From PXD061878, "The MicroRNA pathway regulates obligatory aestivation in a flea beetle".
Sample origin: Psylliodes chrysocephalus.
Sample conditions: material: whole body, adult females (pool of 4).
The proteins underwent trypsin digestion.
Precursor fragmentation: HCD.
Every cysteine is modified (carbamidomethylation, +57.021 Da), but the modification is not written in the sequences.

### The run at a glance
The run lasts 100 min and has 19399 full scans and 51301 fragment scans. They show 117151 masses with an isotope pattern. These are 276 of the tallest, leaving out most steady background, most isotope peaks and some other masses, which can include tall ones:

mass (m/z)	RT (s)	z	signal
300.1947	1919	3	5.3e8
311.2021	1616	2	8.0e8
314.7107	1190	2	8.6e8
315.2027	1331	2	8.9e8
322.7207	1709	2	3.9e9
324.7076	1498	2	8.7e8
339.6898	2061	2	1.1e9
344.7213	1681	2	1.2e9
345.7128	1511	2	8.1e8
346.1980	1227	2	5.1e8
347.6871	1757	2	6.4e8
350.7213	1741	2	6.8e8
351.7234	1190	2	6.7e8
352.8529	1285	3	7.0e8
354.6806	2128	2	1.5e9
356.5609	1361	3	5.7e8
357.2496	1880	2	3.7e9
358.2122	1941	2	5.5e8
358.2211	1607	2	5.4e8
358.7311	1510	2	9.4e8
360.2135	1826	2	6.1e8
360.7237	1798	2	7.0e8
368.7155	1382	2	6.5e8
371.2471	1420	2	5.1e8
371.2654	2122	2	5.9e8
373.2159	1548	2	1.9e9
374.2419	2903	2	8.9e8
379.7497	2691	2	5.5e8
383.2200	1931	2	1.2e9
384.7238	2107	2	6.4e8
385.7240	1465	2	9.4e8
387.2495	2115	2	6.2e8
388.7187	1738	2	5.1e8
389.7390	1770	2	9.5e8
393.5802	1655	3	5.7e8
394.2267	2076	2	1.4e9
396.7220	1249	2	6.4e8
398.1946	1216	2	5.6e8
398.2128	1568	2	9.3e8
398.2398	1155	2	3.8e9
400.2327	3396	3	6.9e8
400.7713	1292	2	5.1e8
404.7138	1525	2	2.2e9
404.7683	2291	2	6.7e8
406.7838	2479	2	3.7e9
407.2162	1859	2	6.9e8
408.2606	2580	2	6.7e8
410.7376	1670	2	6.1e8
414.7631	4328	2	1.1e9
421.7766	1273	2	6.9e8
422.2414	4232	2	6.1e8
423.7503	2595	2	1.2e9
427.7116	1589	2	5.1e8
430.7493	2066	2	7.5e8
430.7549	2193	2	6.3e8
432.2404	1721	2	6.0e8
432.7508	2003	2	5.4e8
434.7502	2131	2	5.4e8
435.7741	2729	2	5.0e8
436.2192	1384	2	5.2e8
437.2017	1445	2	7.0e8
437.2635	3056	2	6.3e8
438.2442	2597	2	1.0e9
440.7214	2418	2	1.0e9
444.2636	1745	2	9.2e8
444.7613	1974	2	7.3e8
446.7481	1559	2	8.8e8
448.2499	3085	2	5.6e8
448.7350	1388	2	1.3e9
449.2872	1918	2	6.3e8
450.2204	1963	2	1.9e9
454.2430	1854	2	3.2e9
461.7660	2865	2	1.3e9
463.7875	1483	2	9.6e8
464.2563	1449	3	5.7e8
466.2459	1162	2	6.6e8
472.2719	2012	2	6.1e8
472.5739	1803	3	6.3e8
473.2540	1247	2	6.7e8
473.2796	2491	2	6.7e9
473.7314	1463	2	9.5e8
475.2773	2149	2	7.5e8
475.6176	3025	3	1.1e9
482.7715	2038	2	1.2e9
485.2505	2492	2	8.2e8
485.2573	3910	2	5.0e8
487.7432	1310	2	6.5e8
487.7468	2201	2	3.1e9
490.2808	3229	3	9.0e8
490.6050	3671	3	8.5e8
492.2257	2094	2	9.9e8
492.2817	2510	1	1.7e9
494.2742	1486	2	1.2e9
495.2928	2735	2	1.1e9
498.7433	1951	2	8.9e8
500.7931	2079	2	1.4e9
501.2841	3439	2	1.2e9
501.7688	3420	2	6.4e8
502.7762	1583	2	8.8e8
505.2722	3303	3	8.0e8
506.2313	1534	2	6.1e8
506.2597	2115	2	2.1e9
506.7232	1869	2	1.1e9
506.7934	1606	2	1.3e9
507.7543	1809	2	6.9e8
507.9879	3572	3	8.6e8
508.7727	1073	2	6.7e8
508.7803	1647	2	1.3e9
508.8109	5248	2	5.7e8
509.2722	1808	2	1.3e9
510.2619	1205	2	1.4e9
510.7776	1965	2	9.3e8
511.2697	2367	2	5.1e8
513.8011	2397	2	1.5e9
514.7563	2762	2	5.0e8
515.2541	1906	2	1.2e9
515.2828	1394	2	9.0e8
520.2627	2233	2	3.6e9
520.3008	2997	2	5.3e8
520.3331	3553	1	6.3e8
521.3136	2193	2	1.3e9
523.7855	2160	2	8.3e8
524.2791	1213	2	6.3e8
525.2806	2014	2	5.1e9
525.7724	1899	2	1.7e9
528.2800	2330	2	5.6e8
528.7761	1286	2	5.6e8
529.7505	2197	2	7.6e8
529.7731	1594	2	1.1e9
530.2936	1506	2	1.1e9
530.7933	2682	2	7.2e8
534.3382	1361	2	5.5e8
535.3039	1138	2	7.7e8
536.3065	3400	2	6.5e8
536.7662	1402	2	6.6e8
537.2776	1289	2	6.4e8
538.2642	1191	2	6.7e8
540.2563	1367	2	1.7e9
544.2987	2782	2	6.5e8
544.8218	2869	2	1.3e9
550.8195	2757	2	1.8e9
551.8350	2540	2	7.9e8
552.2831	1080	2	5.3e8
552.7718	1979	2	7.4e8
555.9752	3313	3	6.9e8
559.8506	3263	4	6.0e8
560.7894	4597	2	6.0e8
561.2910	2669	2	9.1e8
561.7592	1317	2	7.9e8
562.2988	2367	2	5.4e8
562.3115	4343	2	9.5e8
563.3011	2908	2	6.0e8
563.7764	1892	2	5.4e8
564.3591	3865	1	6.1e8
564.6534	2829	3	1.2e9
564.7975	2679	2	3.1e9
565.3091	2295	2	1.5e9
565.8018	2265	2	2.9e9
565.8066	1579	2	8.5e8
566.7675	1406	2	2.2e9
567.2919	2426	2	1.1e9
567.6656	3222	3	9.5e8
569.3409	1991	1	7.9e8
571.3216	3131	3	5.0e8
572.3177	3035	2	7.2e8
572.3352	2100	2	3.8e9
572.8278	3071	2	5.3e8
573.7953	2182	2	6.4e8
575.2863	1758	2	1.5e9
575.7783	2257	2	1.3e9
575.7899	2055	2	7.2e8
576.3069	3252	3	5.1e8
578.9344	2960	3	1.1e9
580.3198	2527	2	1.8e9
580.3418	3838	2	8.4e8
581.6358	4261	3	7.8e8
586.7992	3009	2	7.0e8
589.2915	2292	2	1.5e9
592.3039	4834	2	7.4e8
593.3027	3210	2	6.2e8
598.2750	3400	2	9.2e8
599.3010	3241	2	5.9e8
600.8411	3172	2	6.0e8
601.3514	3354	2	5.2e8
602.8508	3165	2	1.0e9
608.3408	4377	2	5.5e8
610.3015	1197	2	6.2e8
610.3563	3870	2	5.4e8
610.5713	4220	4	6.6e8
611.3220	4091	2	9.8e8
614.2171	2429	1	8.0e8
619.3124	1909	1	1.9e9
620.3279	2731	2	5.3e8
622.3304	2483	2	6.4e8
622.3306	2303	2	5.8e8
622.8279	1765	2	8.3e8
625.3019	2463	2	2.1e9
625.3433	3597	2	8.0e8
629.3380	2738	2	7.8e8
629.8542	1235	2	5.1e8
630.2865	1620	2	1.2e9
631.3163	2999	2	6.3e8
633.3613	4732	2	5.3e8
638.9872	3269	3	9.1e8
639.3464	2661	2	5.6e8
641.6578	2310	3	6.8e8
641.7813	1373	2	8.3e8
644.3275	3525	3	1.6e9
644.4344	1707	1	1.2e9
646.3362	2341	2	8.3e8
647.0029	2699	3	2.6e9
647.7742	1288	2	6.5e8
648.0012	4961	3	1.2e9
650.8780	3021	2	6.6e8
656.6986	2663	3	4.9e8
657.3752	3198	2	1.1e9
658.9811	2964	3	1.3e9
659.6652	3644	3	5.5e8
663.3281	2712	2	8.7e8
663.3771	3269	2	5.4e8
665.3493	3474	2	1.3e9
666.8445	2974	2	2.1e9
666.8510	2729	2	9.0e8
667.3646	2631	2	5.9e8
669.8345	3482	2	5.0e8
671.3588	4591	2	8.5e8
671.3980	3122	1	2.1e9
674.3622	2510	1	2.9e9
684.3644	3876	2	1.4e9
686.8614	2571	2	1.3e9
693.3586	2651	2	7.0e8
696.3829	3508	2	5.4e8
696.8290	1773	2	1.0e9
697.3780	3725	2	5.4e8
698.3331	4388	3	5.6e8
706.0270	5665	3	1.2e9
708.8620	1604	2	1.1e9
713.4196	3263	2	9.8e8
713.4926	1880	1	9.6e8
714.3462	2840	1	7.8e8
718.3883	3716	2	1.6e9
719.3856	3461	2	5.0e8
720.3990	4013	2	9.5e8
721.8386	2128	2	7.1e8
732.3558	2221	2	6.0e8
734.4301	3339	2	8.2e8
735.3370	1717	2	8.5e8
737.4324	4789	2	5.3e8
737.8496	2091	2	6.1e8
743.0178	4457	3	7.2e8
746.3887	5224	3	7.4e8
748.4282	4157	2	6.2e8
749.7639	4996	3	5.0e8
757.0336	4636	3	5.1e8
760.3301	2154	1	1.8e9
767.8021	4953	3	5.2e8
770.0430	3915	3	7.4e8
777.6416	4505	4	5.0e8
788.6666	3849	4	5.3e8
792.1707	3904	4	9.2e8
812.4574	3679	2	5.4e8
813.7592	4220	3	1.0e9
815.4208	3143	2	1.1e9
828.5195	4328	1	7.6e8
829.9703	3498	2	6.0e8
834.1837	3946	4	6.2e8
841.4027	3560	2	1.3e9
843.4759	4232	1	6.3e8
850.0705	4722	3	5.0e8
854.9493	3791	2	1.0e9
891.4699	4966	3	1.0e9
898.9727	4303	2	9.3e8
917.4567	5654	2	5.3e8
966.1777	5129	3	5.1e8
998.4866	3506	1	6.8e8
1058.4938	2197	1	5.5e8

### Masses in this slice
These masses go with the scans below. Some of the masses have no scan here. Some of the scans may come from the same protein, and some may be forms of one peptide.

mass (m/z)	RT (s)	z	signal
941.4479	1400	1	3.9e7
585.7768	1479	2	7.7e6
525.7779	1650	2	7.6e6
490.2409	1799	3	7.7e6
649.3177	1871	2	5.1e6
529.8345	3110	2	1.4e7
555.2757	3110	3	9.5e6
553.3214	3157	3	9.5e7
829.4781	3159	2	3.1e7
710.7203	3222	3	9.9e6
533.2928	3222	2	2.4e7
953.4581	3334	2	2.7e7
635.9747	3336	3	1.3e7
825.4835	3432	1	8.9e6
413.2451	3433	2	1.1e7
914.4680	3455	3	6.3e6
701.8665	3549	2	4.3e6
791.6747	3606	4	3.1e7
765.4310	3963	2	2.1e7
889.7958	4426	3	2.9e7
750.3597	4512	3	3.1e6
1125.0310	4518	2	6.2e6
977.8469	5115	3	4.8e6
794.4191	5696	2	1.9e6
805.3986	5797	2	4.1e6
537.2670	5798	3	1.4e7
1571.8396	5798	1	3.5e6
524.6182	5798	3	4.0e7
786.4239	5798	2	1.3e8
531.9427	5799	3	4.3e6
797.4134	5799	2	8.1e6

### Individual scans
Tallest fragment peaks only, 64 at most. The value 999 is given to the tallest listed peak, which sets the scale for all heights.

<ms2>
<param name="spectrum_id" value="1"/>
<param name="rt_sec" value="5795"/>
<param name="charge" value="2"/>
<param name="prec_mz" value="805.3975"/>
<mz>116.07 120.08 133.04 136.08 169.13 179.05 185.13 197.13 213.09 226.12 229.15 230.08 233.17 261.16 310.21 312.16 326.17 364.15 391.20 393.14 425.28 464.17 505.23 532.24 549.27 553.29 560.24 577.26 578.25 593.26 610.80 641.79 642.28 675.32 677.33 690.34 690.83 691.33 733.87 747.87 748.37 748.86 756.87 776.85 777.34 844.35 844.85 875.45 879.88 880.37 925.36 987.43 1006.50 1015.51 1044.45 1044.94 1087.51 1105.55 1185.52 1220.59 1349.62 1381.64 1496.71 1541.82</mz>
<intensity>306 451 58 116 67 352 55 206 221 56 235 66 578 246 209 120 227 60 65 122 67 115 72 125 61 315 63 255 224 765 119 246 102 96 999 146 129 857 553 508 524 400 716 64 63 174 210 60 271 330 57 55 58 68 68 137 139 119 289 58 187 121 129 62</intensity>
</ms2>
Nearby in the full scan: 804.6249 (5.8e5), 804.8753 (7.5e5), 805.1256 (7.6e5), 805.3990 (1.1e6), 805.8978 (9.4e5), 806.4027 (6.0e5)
Candidate peptides: {"IFEDVMAILDPVLP with a calcium ion in place of two protons (+37.947 Da); the site is not settled": "very likely"}
Protein: Adenylate kinase (PSYICH_LOCUS9274, A0A9P0GFB1)
Interpreted peaks: 691.33: y6; 233.17: a2; 120.08: imm F; 116.07: y1; 1185.52: b10; 261.16: b2; 229.15: y2; 578.25: y5; 310.21: y3-H2O; 1349.62: y12; 1496.71: y13; 1381.64: b12; 1105.55: y10; 505.23: b4; 425.28: y4; 560.24: y5-H2O; 875.45: y8; 1220.59: y11; 1006.50: y9

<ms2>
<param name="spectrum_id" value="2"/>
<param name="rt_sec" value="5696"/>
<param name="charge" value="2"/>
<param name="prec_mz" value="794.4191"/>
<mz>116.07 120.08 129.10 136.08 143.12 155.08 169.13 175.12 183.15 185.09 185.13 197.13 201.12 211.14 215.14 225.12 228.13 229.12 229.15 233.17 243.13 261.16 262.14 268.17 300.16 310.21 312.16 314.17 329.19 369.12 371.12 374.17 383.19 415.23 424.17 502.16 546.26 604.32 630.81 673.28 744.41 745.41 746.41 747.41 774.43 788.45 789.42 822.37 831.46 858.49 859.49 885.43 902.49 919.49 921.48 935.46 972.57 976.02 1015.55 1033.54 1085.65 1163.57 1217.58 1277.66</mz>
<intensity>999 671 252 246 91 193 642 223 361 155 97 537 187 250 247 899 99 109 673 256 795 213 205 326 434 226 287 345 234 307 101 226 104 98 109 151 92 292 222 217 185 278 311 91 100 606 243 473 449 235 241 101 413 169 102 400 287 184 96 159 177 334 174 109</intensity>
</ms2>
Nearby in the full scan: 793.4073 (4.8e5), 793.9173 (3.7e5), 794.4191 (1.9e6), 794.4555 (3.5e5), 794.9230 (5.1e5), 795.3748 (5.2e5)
Compared with scan 1, the neutral mass is about 21.96 Da lighter. Recurring here: scan 1's b2, y1 and y2. Shifted by that mass: that scan's b10 to 1163.57.
Candidate peptides: {"IFEDVM(ox)AILDPVLP": "very likely"}
Protein: Adenylate kinase (PSYICH_LOCUS9274, A0A9P0GFB1)
Interpreted peaks: 116.07: y1; 229.15: y2; 120.08: imm F; 822.37: b7; 935.46: b8; 1163.57: b10; 312.16: internal DPV; 233.17: a2; 211.14: y2-H2O; 310.21: y3-H2O; 261.16: b2

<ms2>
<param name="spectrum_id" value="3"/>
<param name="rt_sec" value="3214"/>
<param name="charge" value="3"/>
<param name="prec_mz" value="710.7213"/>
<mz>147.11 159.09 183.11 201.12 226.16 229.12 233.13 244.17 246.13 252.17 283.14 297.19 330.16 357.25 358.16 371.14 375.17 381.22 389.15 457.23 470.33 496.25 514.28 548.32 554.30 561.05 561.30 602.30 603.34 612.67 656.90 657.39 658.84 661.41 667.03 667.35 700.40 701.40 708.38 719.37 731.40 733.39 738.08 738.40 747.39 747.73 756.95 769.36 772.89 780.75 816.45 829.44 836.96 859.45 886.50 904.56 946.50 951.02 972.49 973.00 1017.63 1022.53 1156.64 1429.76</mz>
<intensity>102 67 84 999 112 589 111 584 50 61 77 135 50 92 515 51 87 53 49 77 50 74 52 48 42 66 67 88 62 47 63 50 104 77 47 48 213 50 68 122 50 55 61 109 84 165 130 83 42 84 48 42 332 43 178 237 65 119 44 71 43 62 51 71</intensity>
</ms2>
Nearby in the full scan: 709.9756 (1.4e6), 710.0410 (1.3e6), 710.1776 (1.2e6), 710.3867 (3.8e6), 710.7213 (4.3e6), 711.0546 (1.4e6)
Candidate peptides: {"DLEVCLSGTHLPHTVLLPK selected as M+1": "near certain"}
Protein: Citramalyl-CoA lyase, mitochondrial (PSYICH_LOCUS10455, A0A9P0D300)
Interpreted peaks: 201.12: a2; 229.12: b2; 244.17: y2; 358.16: b3; 836.96: y15²⁺; 904.56: y8; 700.40: y13²⁺; 886.50: y16²⁺; 756.95: y14²⁺; 951.02: y17²⁺; 226.16: y2-H2O; 147.11: y1; 357.25: y3; 457.23: b4; 656.90: y12²⁺; 371.14: internal EVC-H2O; 470.33: y4; 330.16: a3; 389.15: internal EVC; 548.32: internal PHTVL; 1017.63: y9

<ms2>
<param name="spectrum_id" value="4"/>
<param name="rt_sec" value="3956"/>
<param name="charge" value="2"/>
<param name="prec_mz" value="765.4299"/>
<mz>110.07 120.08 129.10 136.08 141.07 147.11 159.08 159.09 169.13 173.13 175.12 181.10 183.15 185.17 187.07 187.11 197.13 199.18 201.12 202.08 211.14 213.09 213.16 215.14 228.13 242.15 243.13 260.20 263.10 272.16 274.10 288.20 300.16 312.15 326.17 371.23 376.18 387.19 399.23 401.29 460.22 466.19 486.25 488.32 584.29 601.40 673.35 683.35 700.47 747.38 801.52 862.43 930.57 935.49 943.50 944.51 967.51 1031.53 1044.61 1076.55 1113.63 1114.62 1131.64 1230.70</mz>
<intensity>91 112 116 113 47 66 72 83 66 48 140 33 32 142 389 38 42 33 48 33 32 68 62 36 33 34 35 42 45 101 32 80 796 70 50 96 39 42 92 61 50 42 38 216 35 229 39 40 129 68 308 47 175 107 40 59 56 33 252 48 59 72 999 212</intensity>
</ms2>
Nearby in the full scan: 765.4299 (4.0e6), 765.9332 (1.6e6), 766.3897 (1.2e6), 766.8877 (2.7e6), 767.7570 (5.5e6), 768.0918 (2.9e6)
Candidate peptides: {"GELVSNETVLSILR": "near certain"}
Protein: Adenylate kinase (PSYICH_LOCUS9274, A0A9P0GFB1)
Interpreted peaks: 1131.64: y10; 300.16: b3; 187.07: b2; 801.52: y7; 1044.61: y9; 601.40: y5; 488.32: y4; 1230.70: y11; 930.57: y8; 185.17: internal LV-CO; 175.12: y1; 700.47: y6; 272.16: a3; 371.23: a4; 399.23: b4; 288.20: y2; 159.08: a2; 1114.62: y10-NH3; 213.16: internal LV; 401.29: y3; 1113.63: y10-H2O; 201.12: internal TV; 173.13: internal TV-CO; 187.11: internal VS; 486.25: b5; 215.14: internal EL-CO; 243.13: internal EL; 202.08: internal SN

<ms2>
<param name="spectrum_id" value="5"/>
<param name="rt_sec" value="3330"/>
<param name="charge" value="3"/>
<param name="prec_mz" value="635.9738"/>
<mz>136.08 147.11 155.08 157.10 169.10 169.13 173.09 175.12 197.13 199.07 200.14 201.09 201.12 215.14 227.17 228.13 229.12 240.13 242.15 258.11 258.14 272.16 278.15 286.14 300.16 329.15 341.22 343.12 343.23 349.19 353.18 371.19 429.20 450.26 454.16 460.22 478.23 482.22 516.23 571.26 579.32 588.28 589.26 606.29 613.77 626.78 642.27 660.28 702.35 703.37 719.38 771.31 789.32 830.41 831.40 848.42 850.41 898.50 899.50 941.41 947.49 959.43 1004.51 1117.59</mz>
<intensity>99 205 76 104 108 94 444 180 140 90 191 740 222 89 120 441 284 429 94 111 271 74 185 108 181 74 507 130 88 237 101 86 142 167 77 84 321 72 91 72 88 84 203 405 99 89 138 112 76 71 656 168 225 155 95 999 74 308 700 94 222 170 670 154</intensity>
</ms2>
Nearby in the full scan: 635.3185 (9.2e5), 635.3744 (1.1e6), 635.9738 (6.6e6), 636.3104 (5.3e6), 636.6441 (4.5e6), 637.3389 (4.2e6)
Candidate peptides: {"AEVESGSELGVELQEAMK": "near certain"}
Protein: Adenylate kinase (PSYICH_LOCUS9274, A0A9P0GFB1)
Interpreted peaks: 848.42: y7; 201.09: b2; 1004.51: y9; 719.38: y6; 173.09: a2; 606.29: y5; 478.23: y4; 229.12: internal EV; 349.19: y3; 789.32: b8; 201.12: internal EV-CO; 947.49: y8; 147.11: y1; 589.26: y5-NH3; 278.15: y2; 300.16: b3; 959.43: b10; 771.31: b8-H2O; 830.41: y7-H2O; 1117.59: y10; 429.20: b4; 642.27: b7-H2O; 660.28: b7; 258.11: internal QE; 286.14: internal GVE; 157.10: internal GV; 353.18: internal ELQ-H2O; 831.40: y7-NH3; 242.15: internal LQ; 516.23: b5; 371.19: internal ELQ; 460.22: y4-H2O; 588.28: y5-H2O; 702.35: y6-NH3; 272.16: a3; 329.15: internal QEA

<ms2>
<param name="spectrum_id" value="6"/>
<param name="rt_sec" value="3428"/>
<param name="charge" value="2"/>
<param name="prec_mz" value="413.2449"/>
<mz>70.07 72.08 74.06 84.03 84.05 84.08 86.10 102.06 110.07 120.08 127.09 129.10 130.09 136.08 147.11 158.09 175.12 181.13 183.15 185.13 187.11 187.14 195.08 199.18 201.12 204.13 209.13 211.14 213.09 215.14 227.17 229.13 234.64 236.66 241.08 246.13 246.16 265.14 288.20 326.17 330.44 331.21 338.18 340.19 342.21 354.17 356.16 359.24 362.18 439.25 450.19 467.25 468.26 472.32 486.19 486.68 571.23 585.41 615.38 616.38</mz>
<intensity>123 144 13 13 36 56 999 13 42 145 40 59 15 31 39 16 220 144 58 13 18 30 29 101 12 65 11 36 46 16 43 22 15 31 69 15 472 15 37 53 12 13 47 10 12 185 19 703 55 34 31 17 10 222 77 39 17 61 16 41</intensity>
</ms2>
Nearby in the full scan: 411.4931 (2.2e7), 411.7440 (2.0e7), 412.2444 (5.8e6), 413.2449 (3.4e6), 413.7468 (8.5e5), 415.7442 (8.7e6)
Candidate peptides: {"(pyro)-QELLLAR": "near certain"}
Protein: 26S proteasome non-ATPase regulatory subunit 8 (PSYICH_LOCUS3284, A0A9P0G6P7)
Interpreted peaks: 86.10: imm L/I; 359.24: y3; 246.16: y2; 472.32: y4; 175.12: y1; 354.17: b3; 199.18: internal LL-CO; 241.08: b2; 585.41: y5; 326.17: a3; 213.09: a2; 227.17: internal LL; 84.05: a1; 439.25: a4; 236.66: y4²⁺; 229.13: y2-NH3; 467.25: b4; 158.09: y1-NH3; 102.06: imm E; 185.13: internal LA; 342.21: y3-NH3

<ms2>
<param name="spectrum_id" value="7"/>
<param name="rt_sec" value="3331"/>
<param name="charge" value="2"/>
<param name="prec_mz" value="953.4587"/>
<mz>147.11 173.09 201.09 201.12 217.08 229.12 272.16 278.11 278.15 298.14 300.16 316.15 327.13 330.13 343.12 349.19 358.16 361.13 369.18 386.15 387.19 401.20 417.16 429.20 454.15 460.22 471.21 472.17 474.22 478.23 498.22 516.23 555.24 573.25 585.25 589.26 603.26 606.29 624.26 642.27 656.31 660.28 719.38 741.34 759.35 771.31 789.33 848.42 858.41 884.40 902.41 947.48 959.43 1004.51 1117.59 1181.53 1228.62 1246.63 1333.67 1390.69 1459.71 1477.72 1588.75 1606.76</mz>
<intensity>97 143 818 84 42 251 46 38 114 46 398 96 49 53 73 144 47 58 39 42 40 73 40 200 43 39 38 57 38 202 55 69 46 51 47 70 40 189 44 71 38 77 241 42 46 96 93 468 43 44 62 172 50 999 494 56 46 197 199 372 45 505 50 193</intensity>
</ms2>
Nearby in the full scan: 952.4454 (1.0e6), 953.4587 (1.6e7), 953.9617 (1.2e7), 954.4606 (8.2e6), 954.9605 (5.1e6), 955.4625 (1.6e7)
Same neutral mass as scan 5, in a different charge state and at about the same time. The peaks in common include scan 5's y3, y4, y5, y6, y7, y8, y9 and y10.
Candidate peptides: {"AEVESGSELGVELQEAMK": "near certain"}
Protein: Adenylate kinase (PSYICH_LOCUS9274, A0A9P0GFB1)
Interpreted peaks: 1004.51: y9; 201.09: b2; 1477.72: y14; 1117.59: y10; 848.42: y7; 300.16: b3; 1390.69: y13; 229.12: internal EV; 719.38: y6; 478.23: y4; 429.20: b4; 1333.67: y12; 1246.63: y11; 1606.76: y15; 606.29: y5; 947.48: y8; 349.19: y3; 173.09: a2; 278.15: y2; 147.11: y1; 316.15: internal VES; 771.31: b8-H2O; 789.33: b8; 201.12: internal EV-CO; 660.28: b7; 401.20: a4; 642.27: b7-H2O; 516.23: b5; 902.41: b9; 361.13: internal ESGS; 498.22: b5-H2O; 573.25: b6; 959.43: b10; 1588.75: y15-H2O; 358.16: internal EVE; 1228.62: y11-H2O; 298.14: internal VES-H2O; 272.16: a3; 555.24: b6-H2O; 1459.71: y14-H2O; 884.40: b9-H2O; 217.08: internal ES; 387.19: internal GSEL; 460.22: y4-H2O

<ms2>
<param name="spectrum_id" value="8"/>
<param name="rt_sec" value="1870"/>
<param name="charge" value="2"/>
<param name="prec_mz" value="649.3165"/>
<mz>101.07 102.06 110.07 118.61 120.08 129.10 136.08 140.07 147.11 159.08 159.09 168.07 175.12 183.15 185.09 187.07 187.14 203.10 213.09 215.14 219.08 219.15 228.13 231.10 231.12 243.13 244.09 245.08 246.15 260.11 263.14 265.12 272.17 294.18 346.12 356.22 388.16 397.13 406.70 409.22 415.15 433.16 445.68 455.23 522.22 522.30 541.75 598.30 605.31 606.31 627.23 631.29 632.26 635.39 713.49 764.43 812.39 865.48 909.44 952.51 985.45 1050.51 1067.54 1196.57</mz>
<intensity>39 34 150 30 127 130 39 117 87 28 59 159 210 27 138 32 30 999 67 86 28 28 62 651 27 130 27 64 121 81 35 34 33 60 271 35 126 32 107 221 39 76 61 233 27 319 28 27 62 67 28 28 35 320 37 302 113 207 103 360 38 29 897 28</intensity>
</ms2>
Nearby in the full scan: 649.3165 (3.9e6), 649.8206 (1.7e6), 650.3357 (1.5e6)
Candidate peptides: {"TEDSTEILYAR": "near certain"}
Protein: Citramalyl-CoA lyase, mitochondrial (PSYICH_LOCUS10455, A0A9P0D300)
Interpreted peaks: 203.10: a2; 1067.54: y9; 231.10: b2; 952.51: y8; 635.39: y5; 522.30: y4; 764.43: y6; 346.12: b3; 409.22: y3; 175.12: y1; 865.48: y7; 243.13: internal EI; 246.15: y2; 215.14: internal EI-CO; 433.16: b4; 213.09: b2-H2O; 245.08: internal ED; 136.08: imm Y; 415.15: b4-H2O; 356.22: internal EIL; 102.06: imm E; 1050.51: y9-NH3; 1196.57: y10

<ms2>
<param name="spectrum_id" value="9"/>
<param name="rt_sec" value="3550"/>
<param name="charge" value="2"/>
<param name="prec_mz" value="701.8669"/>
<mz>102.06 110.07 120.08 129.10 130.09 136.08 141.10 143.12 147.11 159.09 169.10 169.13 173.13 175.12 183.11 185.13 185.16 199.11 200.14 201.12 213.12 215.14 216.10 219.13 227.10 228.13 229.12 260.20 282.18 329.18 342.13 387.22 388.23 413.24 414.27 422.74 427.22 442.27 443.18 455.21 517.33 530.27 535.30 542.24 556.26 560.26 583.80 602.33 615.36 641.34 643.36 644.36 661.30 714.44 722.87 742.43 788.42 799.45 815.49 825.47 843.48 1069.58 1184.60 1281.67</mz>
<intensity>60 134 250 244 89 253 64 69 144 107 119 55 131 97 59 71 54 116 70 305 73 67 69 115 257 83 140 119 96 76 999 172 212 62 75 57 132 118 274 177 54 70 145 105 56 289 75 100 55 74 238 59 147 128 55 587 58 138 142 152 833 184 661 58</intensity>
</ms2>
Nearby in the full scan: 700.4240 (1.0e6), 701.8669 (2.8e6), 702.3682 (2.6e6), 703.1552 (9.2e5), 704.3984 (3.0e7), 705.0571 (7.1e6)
Candidate peptides: {"RMELIVTPEDLS": "near certain"}
Protein: Serine protease HTRA2, mitochondrial (PSYICH_LOCUS349, A0A9P0CDE9)
Interpreted peaks: 342.13: internal PED; 843.48: b7; 1184.60: b10; 742.43: b6; 201.12: y2-H2O; 560.26: y5; 443.18: internal TPED; 643.36: b5; 1069.58: b9; 455.21: internal PEDL; 825.47: b7-H2O; 661.30: y6; 815.49: a7; 427.22: internal VTPE; 714.44: a6; 219.13: y2; 542.24: y5-H2O; 583.80: b10-H2O²⁺; 530.27: b4; 413.24: b7-H2O²⁺; 102.06: imm E; 615.36: a5

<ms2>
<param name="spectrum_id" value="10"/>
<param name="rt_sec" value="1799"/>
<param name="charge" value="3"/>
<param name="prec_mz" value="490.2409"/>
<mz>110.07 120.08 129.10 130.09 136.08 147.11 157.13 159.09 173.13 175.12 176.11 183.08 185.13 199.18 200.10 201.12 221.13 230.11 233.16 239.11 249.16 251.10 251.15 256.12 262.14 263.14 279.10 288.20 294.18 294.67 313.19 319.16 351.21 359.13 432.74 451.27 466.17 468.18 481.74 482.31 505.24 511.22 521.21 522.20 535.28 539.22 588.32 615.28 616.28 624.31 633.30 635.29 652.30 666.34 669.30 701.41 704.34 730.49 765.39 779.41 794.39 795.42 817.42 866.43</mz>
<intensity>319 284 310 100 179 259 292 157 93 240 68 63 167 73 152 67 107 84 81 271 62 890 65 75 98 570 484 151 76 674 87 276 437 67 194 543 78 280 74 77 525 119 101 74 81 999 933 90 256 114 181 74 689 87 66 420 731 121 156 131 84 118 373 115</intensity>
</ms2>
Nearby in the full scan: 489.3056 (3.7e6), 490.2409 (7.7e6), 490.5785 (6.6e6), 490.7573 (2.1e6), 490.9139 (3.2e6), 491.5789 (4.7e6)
Candidate peptides: {"THNDAILAQWGDK": "very likely"}
Protein: Adenylate kinase (PSYICH_LOCUS9274, A0A9P0GFB1)
Interpreted peaks: 539.22: b5; 704.34: y6; 652.30: b6; 505.24: y4; 817.42: y7; 110.07: imm H; 129.10: y1-H2O; 468.18: b4; 319.16: y3; 239.11: b2; 147.11: y1; 616.28: y5-NH3; 633.30: y5; 159.09: imm W; 765.39: b7; 511.22: a5; 624.31: a6; 521.21: b5-H2O; 130.09: y1-NH3; 262.14: y2; 615.28: y5-H2O; 313.19: internal LAQ; 359.13: internal WGD

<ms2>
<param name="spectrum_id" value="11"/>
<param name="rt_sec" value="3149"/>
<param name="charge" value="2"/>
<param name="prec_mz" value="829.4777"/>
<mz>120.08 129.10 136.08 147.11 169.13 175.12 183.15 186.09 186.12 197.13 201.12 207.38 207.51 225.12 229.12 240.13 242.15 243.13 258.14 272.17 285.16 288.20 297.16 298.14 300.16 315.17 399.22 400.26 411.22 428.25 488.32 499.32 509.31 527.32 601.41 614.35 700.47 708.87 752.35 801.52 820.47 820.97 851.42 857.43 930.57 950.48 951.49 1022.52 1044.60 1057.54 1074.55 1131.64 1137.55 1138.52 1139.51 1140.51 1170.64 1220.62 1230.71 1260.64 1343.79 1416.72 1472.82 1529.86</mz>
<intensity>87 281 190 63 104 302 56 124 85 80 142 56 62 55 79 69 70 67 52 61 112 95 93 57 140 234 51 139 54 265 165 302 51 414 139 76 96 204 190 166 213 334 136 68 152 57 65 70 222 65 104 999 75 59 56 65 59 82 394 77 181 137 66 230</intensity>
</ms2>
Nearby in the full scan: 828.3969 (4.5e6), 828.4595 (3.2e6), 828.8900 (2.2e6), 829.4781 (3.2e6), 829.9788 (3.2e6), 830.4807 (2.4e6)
Against scan 4, the neutral mass is about 128.10 Da heavier. The peaks in common include that scan's y4, y5, y6, y7, y8, y9, y10 and y11. Moved by the same mass: that scan's b2 to 315.17 (b3 here), b3 to 428.25 (b4 here), b4 to 527.32 (b5 here), b5 to 614.35 (b6 here).
Candidate peptides: {"KGELVSNETVLSILR": "near certain"}
Protein: Adenylate kinase (PSYICH_LOCUS9274, A0A9P0GFB1)
Interpreted peaks: 1131.64: y10; 527.32: b5; 1230.71: y11; 820.97: p-NH3²⁺; 499.32: a5; 175.12: y1; 428.25: b4; 315.17: b3; 1529.86: y14; 1044.60: y9; 820.47: p-H2O²⁺; 1343.79: y12; 801.52: y7; 488.32: y4; 930.57: y8; 201.12: internal TV; 300.16: internal GEL; 400.26: a4; 601.41: y5; 700.47: y6; 288.20: y2; 297.16: b3-H2O; 186.12: b2; 614.35: b6; 857.43: b8; 243.13: internal EL; 1472.82: y13; 1057.54: b10; 1170.64: b11; 298.14: b3-NH3; 225.12: internal EL-H2O; 411.22: b4-NH3; 509.31: b5-H2O; 399.22: internal GELV

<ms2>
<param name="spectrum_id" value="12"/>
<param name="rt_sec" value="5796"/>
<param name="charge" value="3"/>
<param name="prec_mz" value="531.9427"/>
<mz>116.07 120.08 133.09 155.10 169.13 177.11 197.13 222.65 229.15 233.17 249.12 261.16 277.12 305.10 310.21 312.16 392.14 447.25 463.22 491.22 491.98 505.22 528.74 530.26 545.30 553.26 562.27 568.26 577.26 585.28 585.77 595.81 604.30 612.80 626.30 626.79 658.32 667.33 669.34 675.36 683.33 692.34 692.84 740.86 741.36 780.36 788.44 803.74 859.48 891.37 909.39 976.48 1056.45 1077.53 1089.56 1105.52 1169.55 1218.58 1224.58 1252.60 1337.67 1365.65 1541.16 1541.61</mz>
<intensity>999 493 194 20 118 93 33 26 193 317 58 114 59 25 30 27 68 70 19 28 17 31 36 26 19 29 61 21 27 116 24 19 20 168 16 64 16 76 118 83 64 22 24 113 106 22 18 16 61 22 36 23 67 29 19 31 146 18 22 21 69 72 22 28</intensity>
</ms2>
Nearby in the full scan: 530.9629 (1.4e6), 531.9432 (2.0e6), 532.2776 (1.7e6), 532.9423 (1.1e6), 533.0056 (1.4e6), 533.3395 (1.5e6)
Compared with scan 2, the neutral mass is about 5.98 Da heavier. The peaks in common include scan 2's b2, y1 and y2. Moved by the same mass: that scan's b10 to 1169.55.
Candidate peptides: {"IFEDVMAILDPVLP with a sodium ion in place of a proton (+21.982 Da) (unlocalised)": "very likely"}
Protein: Adenylate kinase (PSYICH_LOCUS9274, A0A9P0GFB1)
Interpreted peaks: 116.07: y1; 120.08: imm F; 233.17: a2; 229.15: y2; 1169.55: b10; 169.13: internal PV-CO; 261.16: b2; 675.36: y6; 1365.65: b12; 1337.67: a12; 392.14: internal FED; 562.27: y5; 859.48: y8; 277.12: internal FE; 249.12: internal FE-CO; 197.13: internal PV; 505.22: b4; 310.21: y3-H2O; 604.30: b5; 788.44: y7

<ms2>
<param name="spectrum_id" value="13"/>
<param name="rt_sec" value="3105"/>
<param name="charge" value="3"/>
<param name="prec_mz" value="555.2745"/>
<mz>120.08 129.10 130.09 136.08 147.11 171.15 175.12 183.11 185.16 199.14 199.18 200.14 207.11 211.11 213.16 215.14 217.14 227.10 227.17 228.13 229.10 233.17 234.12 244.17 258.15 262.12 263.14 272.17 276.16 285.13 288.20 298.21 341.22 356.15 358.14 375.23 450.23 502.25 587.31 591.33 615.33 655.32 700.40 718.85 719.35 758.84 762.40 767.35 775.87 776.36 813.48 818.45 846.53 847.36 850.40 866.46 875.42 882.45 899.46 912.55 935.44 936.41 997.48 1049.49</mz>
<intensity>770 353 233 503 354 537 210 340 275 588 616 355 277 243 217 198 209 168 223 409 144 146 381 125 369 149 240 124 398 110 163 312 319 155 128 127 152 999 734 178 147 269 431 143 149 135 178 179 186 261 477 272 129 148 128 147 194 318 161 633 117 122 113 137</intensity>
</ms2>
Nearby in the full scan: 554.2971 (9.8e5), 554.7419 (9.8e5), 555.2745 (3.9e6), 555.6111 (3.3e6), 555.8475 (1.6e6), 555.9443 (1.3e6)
Candidate peptides: {"LNNEFFHFIPEEK": "near certain"}
Protein: 26S proteasome non-ATPase regulatory subunit 8 (PSYICH_LOCUS3284, A0A9P0G6P7)
Interpreted peaks: 502.25: y4; 120.08: imm F; 228.13: b2; 276.16: y2; 258.15: y2-H2O; 200.14: a2; 147.11: y1; 129.10: y1-H2O; 882.45: y7-NH3; 776.36: y12²⁺ isotope; 211.11: b2-NH3; 130.09: y1-NH3; 775.87: y12²⁺; 767.35: y12-NH3²⁺; 762.40: y6; 899.46: y7; 356.15: internal PEE; 450.23: y7²⁺; 719.35: y11²⁺ isotope; 615.33: y5; 718.85: y11²⁺; 1049.49: b8; 358.14: internal NNE

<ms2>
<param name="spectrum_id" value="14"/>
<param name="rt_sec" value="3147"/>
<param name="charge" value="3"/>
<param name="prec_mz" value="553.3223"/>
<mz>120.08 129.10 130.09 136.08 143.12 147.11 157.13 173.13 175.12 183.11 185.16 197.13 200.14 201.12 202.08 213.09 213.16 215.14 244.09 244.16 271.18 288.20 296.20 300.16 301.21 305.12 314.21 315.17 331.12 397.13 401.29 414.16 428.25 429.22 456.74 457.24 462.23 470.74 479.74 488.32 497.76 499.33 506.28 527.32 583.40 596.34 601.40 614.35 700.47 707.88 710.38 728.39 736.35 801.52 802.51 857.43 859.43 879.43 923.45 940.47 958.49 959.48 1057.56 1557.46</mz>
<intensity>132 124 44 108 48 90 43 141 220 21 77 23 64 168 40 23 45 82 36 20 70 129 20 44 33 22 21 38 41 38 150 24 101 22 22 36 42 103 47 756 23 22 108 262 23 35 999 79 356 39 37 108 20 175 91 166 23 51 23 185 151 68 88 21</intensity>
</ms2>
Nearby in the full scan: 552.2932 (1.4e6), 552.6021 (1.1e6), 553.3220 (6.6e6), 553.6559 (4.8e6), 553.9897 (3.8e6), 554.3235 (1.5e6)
Same neutral mass as scan 11, at another charge and at about the same time. Recurring here: that scan's b8, b10, y1, y2, y4, y5, y6 and y7.
Candidate peptides: {"KGELVSNETVLSILR": "near certain"}
Protein: Adenylate kinase (PSYICH_LOCUS9274, A0A9P0GFB1)
Interpreted peaks: 601.40: y5; 488.32: y4; 700.47: y6; 527.32: b5; 175.12: y1; 940.47: b9-H2O; 801.52: y7; 201.12: internal TV; 857.43: b8; 958.49: b9; 401.29: y3; 173.13: internal TV-CO; 288.20: y2; 728.39: b7; 470.74: b9-H2O²⁺; 428.25: b4; 1057.56: b10; 614.35: b6; 185.16: internal LV-CO; 271.18: y2-NH3; 479.74: b9²⁺; 213.16: internal LV; 300.16: internal GEL; 331.12: internal SNE; 202.08: internal SN; 315.17: b3; 710.38: b7-H2O; 244.09: internal NE; 596.34: b6-H2O; 301.21: y5²⁺; 583.40: y5-H2O; 499.33: a5; 429.22: b8²⁺; 183.11: internal TV-H2O; 314.21: internal TVL; 296.20: internal TVL-H2O

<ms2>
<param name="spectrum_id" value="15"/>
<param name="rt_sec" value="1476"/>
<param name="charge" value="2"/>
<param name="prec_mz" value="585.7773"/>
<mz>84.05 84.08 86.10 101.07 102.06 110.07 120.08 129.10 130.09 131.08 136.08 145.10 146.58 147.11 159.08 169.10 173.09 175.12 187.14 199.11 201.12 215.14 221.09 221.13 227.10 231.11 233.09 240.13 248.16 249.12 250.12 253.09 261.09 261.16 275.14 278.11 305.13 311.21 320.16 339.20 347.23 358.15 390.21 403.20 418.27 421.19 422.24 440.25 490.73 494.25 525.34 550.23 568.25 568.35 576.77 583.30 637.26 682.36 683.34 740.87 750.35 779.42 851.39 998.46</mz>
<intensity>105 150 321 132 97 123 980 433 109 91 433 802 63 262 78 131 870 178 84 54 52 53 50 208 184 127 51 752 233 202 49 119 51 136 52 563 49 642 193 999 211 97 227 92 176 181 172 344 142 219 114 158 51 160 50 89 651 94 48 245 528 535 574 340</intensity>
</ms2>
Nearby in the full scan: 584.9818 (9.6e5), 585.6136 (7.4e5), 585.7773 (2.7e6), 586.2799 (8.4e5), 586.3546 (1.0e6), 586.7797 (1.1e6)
Candidate peptides: {"TAFTLSECNK": "near certain"}
Protein: Citramalyl-CoA lyase, mitochondrial (PSYICH_LOCUS10455, A0A9P0D300)
Interpreted peaks: 120.08: imm F; 173.09: b2; 145.10: a2; 637.26: y5; 851.39: y7; 750.35: y6; 129.10: y1-H2O; 998.46: y8; 86.10: imm L/I; 147.11: y1; 221.13: internal FT-CO; 249.12: internal FT; 320.16: b3; 421.19: y3; 550.23: y4; 84.08: imm K-NH3; 490.73: y8-H2O²⁺; 261.16: y2; 231.11: internal FT-H2O; 130.09: y1-NH3; 84.05: imm E-H2O; 102.06: imm E; 403.20: b4-H2O; 187.14: internal TL-CO; 215.14: internal TL; 201.12: internal LS; 576.77: p-H2O²⁺

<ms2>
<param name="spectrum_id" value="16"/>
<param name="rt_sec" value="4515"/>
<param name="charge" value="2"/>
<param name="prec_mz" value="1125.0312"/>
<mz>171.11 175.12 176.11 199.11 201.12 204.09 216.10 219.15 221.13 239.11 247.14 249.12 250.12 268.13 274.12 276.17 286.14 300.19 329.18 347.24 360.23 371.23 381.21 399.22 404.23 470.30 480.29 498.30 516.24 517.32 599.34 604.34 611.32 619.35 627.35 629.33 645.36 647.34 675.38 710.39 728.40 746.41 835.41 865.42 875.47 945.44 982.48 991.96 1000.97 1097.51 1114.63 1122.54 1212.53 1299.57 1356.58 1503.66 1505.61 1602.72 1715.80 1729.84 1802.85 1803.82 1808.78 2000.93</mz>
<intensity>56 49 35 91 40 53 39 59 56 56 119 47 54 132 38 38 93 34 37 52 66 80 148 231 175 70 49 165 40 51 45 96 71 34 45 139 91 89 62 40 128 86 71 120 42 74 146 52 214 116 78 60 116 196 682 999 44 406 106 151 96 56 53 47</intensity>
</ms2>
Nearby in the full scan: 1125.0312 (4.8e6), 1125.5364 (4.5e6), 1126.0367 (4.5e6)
Candidate peptides: {"FTPTSLVFGSDDFCASIGATR": "near certain"}
Protein: Citramalyl-CoA lyase, mitochondrial (PSYICH_LOCUS10455, A0A9P0D300)
Interpreted peaks: 1503.66: y14; 1356.58: y13; 1602.72: y15; 399.22: internal PTSL; 1000.97: y19²⁺; 1299.57: y12; 404.23: y4; 498.30: internal PTSLV; 982.48: y9; 629.33: b6-H2O; 268.13: internal PTS-H2O; 728.40: b7-H2O; 247.14: internal VF; 1212.53: y11; 1097.51: y10; 1715.80: y16; 604.34: y6; 1802.85: y17; 286.14: internal PTS; 199.11: internal TP; 645.36: internal PTSLVF; 647.34: b6; 746.41: b7; 835.41: y8; 360.23: internal LVF; 675.38: y7; 219.15: internal VF-CO; 171.11: internal IG; 221.13: a2; 991.96: y19-H2O²⁺; 517.32: y5; 175.12: y1; 249.12: b2; 2000.93: y19; 875.47: b8-H2O; 201.12: internal SL; 516.24: b5-H2O; 276.17: y2; 329.18: internal ASIG; 619.35: a6; 300.19: internal SLV

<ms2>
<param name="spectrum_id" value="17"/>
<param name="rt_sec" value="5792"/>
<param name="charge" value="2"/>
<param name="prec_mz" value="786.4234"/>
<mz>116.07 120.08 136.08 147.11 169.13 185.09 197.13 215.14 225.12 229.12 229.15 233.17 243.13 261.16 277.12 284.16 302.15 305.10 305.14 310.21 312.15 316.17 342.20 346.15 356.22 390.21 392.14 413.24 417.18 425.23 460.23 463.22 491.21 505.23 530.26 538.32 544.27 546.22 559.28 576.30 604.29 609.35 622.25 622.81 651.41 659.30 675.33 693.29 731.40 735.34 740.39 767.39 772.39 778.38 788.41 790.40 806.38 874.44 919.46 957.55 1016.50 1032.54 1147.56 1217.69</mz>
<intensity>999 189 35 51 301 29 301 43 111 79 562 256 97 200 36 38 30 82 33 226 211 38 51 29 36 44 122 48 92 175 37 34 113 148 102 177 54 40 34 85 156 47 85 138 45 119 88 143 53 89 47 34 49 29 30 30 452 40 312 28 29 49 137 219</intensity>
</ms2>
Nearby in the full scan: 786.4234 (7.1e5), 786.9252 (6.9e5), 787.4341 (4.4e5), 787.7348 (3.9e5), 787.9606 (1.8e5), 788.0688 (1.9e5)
Relative to scan 2, this peptide measures about 15.99 Da lighter. The peaks in common include that scan's b2, y1 and y2. Shifted by that mass: scan 2's b7 to 806.38, b8 to 919.46, b10 to 1147.56.
Candidate peptides: {"IFEDVMAILDPVLP": "near certain"}
Protein: Adenylate kinase (PSYICH_LOCUS9274, A0A9P0GFB1)
Interpreted peaks: 116.07: y1; 229.15: y2; 806.38: b7; 919.46: b8; 169.13: internal PV-CO; 197.13: internal PV; 233.17: a2; 310.21: y3-H2O; 312.15: internal DPV; 261.16: b2; 120.08: imm F; 604.29: b5; 505.23: b4; 1147.56: b10; 392.14: internal FED; 491.21: internal FEDV; 417.18: internal DVMA; 735.34: b6; 229.12: internal LD; 342.20: internal ILD; 1032.54: b9; 413.24: internal AILD; 390.21: b3; 316.17: internal MAI; 277.12: internal FE; 302.15: internal VMA; 778.38: a7; 346.15: internal DVM

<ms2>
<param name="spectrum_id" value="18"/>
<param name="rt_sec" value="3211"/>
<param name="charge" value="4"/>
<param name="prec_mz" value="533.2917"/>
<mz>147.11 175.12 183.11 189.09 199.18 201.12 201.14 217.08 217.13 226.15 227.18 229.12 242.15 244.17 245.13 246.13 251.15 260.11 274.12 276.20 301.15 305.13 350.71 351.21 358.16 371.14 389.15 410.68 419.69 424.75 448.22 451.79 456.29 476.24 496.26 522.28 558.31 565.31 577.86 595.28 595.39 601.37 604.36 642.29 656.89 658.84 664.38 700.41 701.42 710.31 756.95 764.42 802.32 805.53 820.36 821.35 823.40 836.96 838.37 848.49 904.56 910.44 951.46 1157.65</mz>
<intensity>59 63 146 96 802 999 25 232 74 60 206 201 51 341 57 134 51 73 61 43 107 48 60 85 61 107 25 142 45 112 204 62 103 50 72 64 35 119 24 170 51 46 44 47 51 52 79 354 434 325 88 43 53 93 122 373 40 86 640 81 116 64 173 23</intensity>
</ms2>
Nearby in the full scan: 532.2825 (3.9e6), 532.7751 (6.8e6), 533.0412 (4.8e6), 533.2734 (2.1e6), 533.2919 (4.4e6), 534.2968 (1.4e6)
Candidate peptides: {"DLEVCLSGTHLPHTVLLPK selected as M+1": "near certain"}
Protein: Citramalyl-CoA lyase, mitochondrial (PSYICH_LOCUS10455, A0A9P0D300)
Interpreted peaks: 201.12: a2; 700.41: y13²⁺; 244.17: y2; 229.12: b2; 904.56: y8; 371.14: internal EVC-H2O; 756.95: y14²⁺; 836.96: y15²⁺; 358.16: b3; 226.15: y2-H2O; 147.11: y1; 656.89: y12²⁺; 558.31: y15³⁺; 389.15: internal EVC; 577.86: y10²⁺

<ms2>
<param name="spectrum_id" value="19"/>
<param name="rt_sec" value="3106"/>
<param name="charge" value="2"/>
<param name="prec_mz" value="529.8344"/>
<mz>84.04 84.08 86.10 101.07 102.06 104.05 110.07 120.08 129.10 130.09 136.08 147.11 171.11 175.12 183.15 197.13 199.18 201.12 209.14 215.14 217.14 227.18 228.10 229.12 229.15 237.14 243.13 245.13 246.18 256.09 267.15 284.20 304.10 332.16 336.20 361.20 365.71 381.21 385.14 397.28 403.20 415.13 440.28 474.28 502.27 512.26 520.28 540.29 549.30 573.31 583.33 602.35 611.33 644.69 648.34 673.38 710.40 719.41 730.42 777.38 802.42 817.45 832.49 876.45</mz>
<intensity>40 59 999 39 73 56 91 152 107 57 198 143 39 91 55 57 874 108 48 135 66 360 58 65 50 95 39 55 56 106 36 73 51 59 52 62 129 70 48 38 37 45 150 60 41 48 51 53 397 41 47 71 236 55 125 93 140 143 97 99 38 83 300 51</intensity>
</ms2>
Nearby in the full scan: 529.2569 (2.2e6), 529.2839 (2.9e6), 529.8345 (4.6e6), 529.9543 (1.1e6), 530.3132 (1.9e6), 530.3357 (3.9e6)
Candidate peptides: {"LILGIPAYAK": "near certain"}
Protein: GH18 domain-containing protein (PSYICH_LOCUS1738, A0A9P0CGN5)
Interpreted peaks: 86.10: imm L/I; 199.18: a2; 549.30: y5; 227.18: b2; 832.49: y8; 136.08: imm Y; 147.11: y1; 719.41: y7; 201.12: y2-NH3; 129.10: y1-H2O; 284.20: internal ILG; 381.21: y3; 84.08: imm K-NH3; 332.16: internal PAY; 130.09: y1-NH3; 171.11: internal LG; 397.28: b4; 403.20: internal PAYA
Likely interfering peptide: HVVFGAVVEGMDVVK, 3+, precursor 529.29. Ions: 237.14: b2; 246.18: y2; 336.20: b3; 540.29: b5; 611.33: b6; 648.34: y6; 710.40: b7; 777.38: y7; 876.45: y8

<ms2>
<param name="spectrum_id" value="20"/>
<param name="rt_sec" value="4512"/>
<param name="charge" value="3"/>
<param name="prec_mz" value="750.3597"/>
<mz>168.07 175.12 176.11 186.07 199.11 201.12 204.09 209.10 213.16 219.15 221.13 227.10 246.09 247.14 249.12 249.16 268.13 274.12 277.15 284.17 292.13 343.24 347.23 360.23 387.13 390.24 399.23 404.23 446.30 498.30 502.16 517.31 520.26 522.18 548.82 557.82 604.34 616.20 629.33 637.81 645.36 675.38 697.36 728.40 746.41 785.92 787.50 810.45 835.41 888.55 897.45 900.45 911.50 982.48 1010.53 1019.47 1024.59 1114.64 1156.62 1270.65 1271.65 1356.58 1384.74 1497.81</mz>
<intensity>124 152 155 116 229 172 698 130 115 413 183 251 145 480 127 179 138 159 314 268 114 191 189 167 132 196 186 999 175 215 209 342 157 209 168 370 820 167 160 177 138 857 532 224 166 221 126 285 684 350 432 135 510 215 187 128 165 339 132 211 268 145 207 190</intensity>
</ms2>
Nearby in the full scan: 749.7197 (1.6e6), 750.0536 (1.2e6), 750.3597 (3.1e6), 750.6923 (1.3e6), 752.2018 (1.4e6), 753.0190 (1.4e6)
Same neutral mass as scan 16, at another charge and at about the same time. The peaks in common include that scan's y1, y4, y5, y6, y7, y8, y9 and y13.
Candidate peptides: {"FTPTSLVFGSDDFCASIGATR": "near certain"}
Protein: Citramalyl-CoA lyase, mitochondrial (PSYICH_LOCUS10455, A0A9P0D300)
Interpreted peaks: 404.23: y4; 675.38: y7; 604.34: y6; 835.41: y8; 517.31: y5; 728.40: b7-H2O; 982.48: y9; 399.23: internal PTSL; 221.13: a2; 360.23: internal LVF; 746.41: b7; 629.33: b6-H2O; 175.12: y1; 1356.58: y13; 645.36: internal PTSLVF; 249.12: b2; 292.13: internal FGS

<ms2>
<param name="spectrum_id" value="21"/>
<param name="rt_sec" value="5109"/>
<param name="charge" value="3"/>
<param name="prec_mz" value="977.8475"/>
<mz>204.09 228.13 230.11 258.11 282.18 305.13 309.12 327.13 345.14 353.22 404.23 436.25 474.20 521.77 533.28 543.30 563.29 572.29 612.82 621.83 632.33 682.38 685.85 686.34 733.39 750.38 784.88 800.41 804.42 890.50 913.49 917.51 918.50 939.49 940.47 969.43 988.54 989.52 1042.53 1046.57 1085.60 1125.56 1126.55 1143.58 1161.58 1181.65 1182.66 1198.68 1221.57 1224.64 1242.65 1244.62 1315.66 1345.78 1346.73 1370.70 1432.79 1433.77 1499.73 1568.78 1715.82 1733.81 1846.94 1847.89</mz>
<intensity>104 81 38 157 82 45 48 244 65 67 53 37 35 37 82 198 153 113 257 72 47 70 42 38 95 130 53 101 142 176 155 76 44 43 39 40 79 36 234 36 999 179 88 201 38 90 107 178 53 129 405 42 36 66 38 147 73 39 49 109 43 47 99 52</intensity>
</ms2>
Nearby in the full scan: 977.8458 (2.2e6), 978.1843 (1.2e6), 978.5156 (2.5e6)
Candidate peptides: {"(pyro)-QVIHPNQIETVQESFLPALATVEWAK": "near certain"}
Protein: Citramalyl-CoA lyase, mitochondrial (PSYICH_LOCUS10455, A0A9P0D300)
Interpreted peaks: 1085.60: y10; 1242.65: b11; 612.82: b11-H2O²⁺; 327.13: internal QES-H2O; 1042.53: b9; 1143.58: b10; 543.30: y10²⁺; 1125.56: b10-H2O; 1198.68: y11; 258.11: internal QE; 913.49: b8; 563.29: b10-H2O²⁺; 1370.70: b12; 804.42: y7; 750.38: b13²⁺; 1224.64: b11-H2O; 572.29: b10²⁺; 1568.78: b14-H2O; 1182.66: y11-NH3 isotope; 800.41: b7; 1846.94: b16; 733.39: y6; 1181.65: y11-NH3; 1126.55: b10-NH3; 282.18: internal LPA; 533.28: y4; 228.13: internal VQ; 988.54: y9; 917.51: y8; 1432.79: y13; 621.83: b11²⁺; 353.22: internal PALA; 345.14: internal QES; 784.88: b14-H2O²⁺; 404.23: y3; 1499.73: b13; 632.33: y5; 1715.82: b15-H2O; 685.85: b12²⁺; 230.11: internal QE-CO; 521.77: b9²⁺

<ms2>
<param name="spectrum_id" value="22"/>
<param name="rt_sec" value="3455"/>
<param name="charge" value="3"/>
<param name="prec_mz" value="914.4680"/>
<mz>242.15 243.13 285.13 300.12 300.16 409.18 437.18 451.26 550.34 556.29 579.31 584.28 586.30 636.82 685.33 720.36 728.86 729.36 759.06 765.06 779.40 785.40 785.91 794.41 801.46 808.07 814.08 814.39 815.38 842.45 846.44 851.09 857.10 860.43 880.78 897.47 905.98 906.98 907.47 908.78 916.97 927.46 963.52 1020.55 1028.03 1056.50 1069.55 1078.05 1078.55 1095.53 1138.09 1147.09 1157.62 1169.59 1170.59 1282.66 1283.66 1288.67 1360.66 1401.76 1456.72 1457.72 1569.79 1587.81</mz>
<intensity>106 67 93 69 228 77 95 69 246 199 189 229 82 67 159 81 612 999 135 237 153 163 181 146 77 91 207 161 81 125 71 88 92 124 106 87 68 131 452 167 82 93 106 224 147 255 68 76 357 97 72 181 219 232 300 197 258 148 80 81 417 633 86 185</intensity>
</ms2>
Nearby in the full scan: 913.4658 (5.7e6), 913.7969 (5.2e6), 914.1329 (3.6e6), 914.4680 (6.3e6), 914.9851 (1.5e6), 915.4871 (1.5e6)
Candidate peptides: {"VAEFHTELELLPSDHIQNDVYIR selected as M+3": "near certain"}
Protein: 26S proteasome non-ATPase regulatory subunit 8 (PSYICH_LOCUS3284, A0A9P0G6P7)
Interpreted peaks: 729.36: y12²⁺ isotope; 1457.72: y12 isotope; 728.86: y12²⁺; 907.47: y7; 1456.72: y12; 1078.55: y18²⁺ isotope; 1170.59: b10 isotope; 1283.66: b11 isotope; 1056.50: b9; 550.34: y4; 1169.59: b10; 584.28: b5; 300.16: b3; 1020.55: y8; 1157.62: y9; 556.29: a5; 1282.66: b11; 579.31: y9²⁺; 785.91: y13²⁺ isotope; 785.40: y13²⁺; 814.39: b7; 685.33: b6; 779.40: y6; 242.15: internal IQ; 437.18: internal PSDH; 927.46: b8; 285.13: internal FH; 897.47: y15-H2O²⁺; 1569.79: y13; 720.36: y12-NH3²⁺; 1078.05: y18²⁺; 1138.09: y19-NH3²⁺; 451.26: y3; 300.12: internal PSD; 1069.55: y18-NH3²⁺; 243.13: internal EL; 636.82: y10²⁺

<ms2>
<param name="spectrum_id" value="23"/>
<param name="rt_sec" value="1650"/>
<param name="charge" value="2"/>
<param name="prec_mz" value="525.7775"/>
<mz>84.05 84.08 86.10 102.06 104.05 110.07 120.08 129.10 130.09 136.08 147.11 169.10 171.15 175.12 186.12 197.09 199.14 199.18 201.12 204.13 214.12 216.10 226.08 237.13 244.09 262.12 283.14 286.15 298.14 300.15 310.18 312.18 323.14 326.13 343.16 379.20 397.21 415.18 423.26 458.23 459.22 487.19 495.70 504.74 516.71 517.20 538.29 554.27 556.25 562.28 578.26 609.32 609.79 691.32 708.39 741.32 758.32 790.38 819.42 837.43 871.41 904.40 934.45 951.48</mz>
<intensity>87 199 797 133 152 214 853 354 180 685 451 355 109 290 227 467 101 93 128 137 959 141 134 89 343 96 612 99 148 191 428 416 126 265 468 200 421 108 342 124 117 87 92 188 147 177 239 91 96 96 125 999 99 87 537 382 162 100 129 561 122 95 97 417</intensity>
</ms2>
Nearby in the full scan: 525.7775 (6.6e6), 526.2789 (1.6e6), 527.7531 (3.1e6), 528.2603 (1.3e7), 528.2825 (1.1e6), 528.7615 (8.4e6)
Candidate peptides: {"VNEVADLYK": "near certain"}
Protein: 26S proteasome non-ATPase regulatory subunit 8 (PSYICH_LOCUS3284, A0A9P0G6P7)
Interpreted peaks: 609.32: y5; 214.12: b2; 86.10: imm L/I; 136.08: imm Y; 837.43: y7; 708.39: y6; 343.16: b3; 197.09: b2-NH3; 147.11: y1; 310.18: y2; 951.48: y8; 129.10: y1-H2O; 244.09: internal NE; 423.26: y3; 326.13: b3-NH3; 538.29: y4; 186.12: a2; 84.08: imm K-NH3; 300.15: internal EVA; 130.09: y1-NH3; 216.10: internal NE-CO; 226.08: internal NE-H2O; 102.06: imm E; 819.42: y7-H2O; 415.18: internal EVAD; 934.45: y8-NH3; 84.05: imm E-H2O

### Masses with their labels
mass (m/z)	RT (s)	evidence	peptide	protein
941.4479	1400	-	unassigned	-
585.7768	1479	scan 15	TAFTLSECNK	Citramalyl-CoA lyase, mitochondrial (A0A9P0D300)
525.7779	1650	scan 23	VNEVADLYK	26S proteasome non-ATPase regulatory subunit 8 (A0A9P0G6P7)
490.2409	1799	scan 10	THNDAILAQWGDK	Adenylate kinase (A0A9P0GFB1)
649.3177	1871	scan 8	TEDSTEILYAR	Citramalyl-CoA lyase, mitochondrial (A0A9P0D300)
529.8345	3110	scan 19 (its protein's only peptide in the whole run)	LILGIPAYAK	GH18 domain-containing protein (A0A9P0CGN5) (rests on one peptide)
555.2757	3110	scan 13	LNNEFFHFIPEEK	26S proteasome non-ATPase regulatory subunit 8 (A0A9P0G6P7)
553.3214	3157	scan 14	KGELVSNETVLSILR	Adenylate kinase (A0A9P0GFB1)
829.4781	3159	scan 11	KGELVSNETVLSILR	Adenylate kinase (A0A9P0GFB1)
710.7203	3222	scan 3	DLEVCLSGTHLPHTVLLPK selected as M+1	Citramalyl-CoA lyase, mitochondrial (A0A9P0D300)
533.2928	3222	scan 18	DLEVCLSGTHLPHTVLLPK selected as M+1	Citramalyl-CoA lyase, mitochondrial (A0A9P0D300)
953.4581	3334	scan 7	AEVESGSELGVELQEAMK	Adenylate kinase (A0A9P0GFB1)
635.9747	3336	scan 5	AEVESGSELGVELQEAMK	Adenylate kinase (A0A9P0GFB1)
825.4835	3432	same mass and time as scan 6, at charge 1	(pyro)-QELLLAR	26S proteasome non-ATPase regulatory subunit 8 (A0A9P0G6P7)
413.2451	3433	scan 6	(pyro)-QELLLAR	26S proteasome non-ATPase regulatory subunit 8 (A0A9P0G6P7)
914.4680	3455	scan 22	VAEFHTELELLPSDHIQNDVYIR selected as M+3	26S proteasome non-ATPase regulatory subunit 8 (A0A9P0G6P7)
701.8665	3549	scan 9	RMELIVTPEDLS	Serine protease HTRA2, mitochondrial (A0A9P0CDE9)
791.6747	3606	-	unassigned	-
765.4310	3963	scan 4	GELVSNETVLSILR	Adenylate kinase (A0A9P0GFB1)
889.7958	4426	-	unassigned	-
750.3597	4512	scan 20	FTPTSLVFGSDDFCASIGATR	Citramalyl-CoA lyase, mitochondrial (A0A9P0D300)
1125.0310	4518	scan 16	FTPTSLVFGSDDFCASIGATR	Citramalyl-CoA lyase, mitochondrial (A0A9P0D300)
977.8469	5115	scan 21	(pyro)-QVIHPNQIETVQESFLPALATVEWAK	Citramalyl-CoA lyase, mitochondrial (A0A9P0D300)
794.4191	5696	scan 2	IFEDVM(ox)AILDPVLP	Adenylate kinase (A0A9P0GFB1)
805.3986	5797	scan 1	IFEDVMAILDPVLP plus a calcium ion in place of two protons (+37.947 Da), site not determined	Adenylate kinase (A0A9P0GFB1)
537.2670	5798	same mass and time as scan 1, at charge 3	IFEDVMAILDPVLP, carrying a calcium ion in place of two protons (+37.947 Da) at an undetermined site	Adenylate kinase (A0A9P0GFB1)
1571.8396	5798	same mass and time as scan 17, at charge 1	IFEDVMAILDPVLP	Adenylate kinase (A0A9P0GFB1)
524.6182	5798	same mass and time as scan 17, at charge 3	IFEDVMAILDPVLP	Adenylate kinase (A0A9P0GFB1)
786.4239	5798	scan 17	IFEDVMAILDPVLP	Adenylate kinase (A0A9P0GFB1)
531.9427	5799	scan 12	IFEDVMAILDPVLP and a sodium ion in place of a proton (+21.982 Da), position not fixed by the fragments	Adenylate kinase (A0A9P0GFB1)
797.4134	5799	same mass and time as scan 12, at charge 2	IFEDVMAILDPVLP with a sodium ion in place of a proton (+21.982 Da); the site is not settled	Adenylate kinase (A0A9P0GFB1)

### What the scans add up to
- Scans 1, 2, 4, 5, 7, 10, 11, 12, 14 and 17: 5 peptides of Adenylate kinase (PSYICH_LOCUS9274, A0A9P0GFB1). These scans cover residues 171-203, 281-293 and 306-319 of its 319 residues.
- Scans 3, 8, 15, 16, 18, 20 and 21: 5 peptides of Citramalyl-CoA lyase, mitochondrial (PSYICH_LOCUS10455, A0A9P0D300). These scans cover residues 108-126, 171-212 and 256-281 of its 328 residues.
- Scans 6, 13, 22 and 23: 4 peptides of 26S proteasome non-ATPase regulatory subunit 8 (PSYICH_LOCUS3284, A0A9P0G6P7). These scans cover residues 4-12, 55-61, 121-143 and 230-242 of its 267 residues.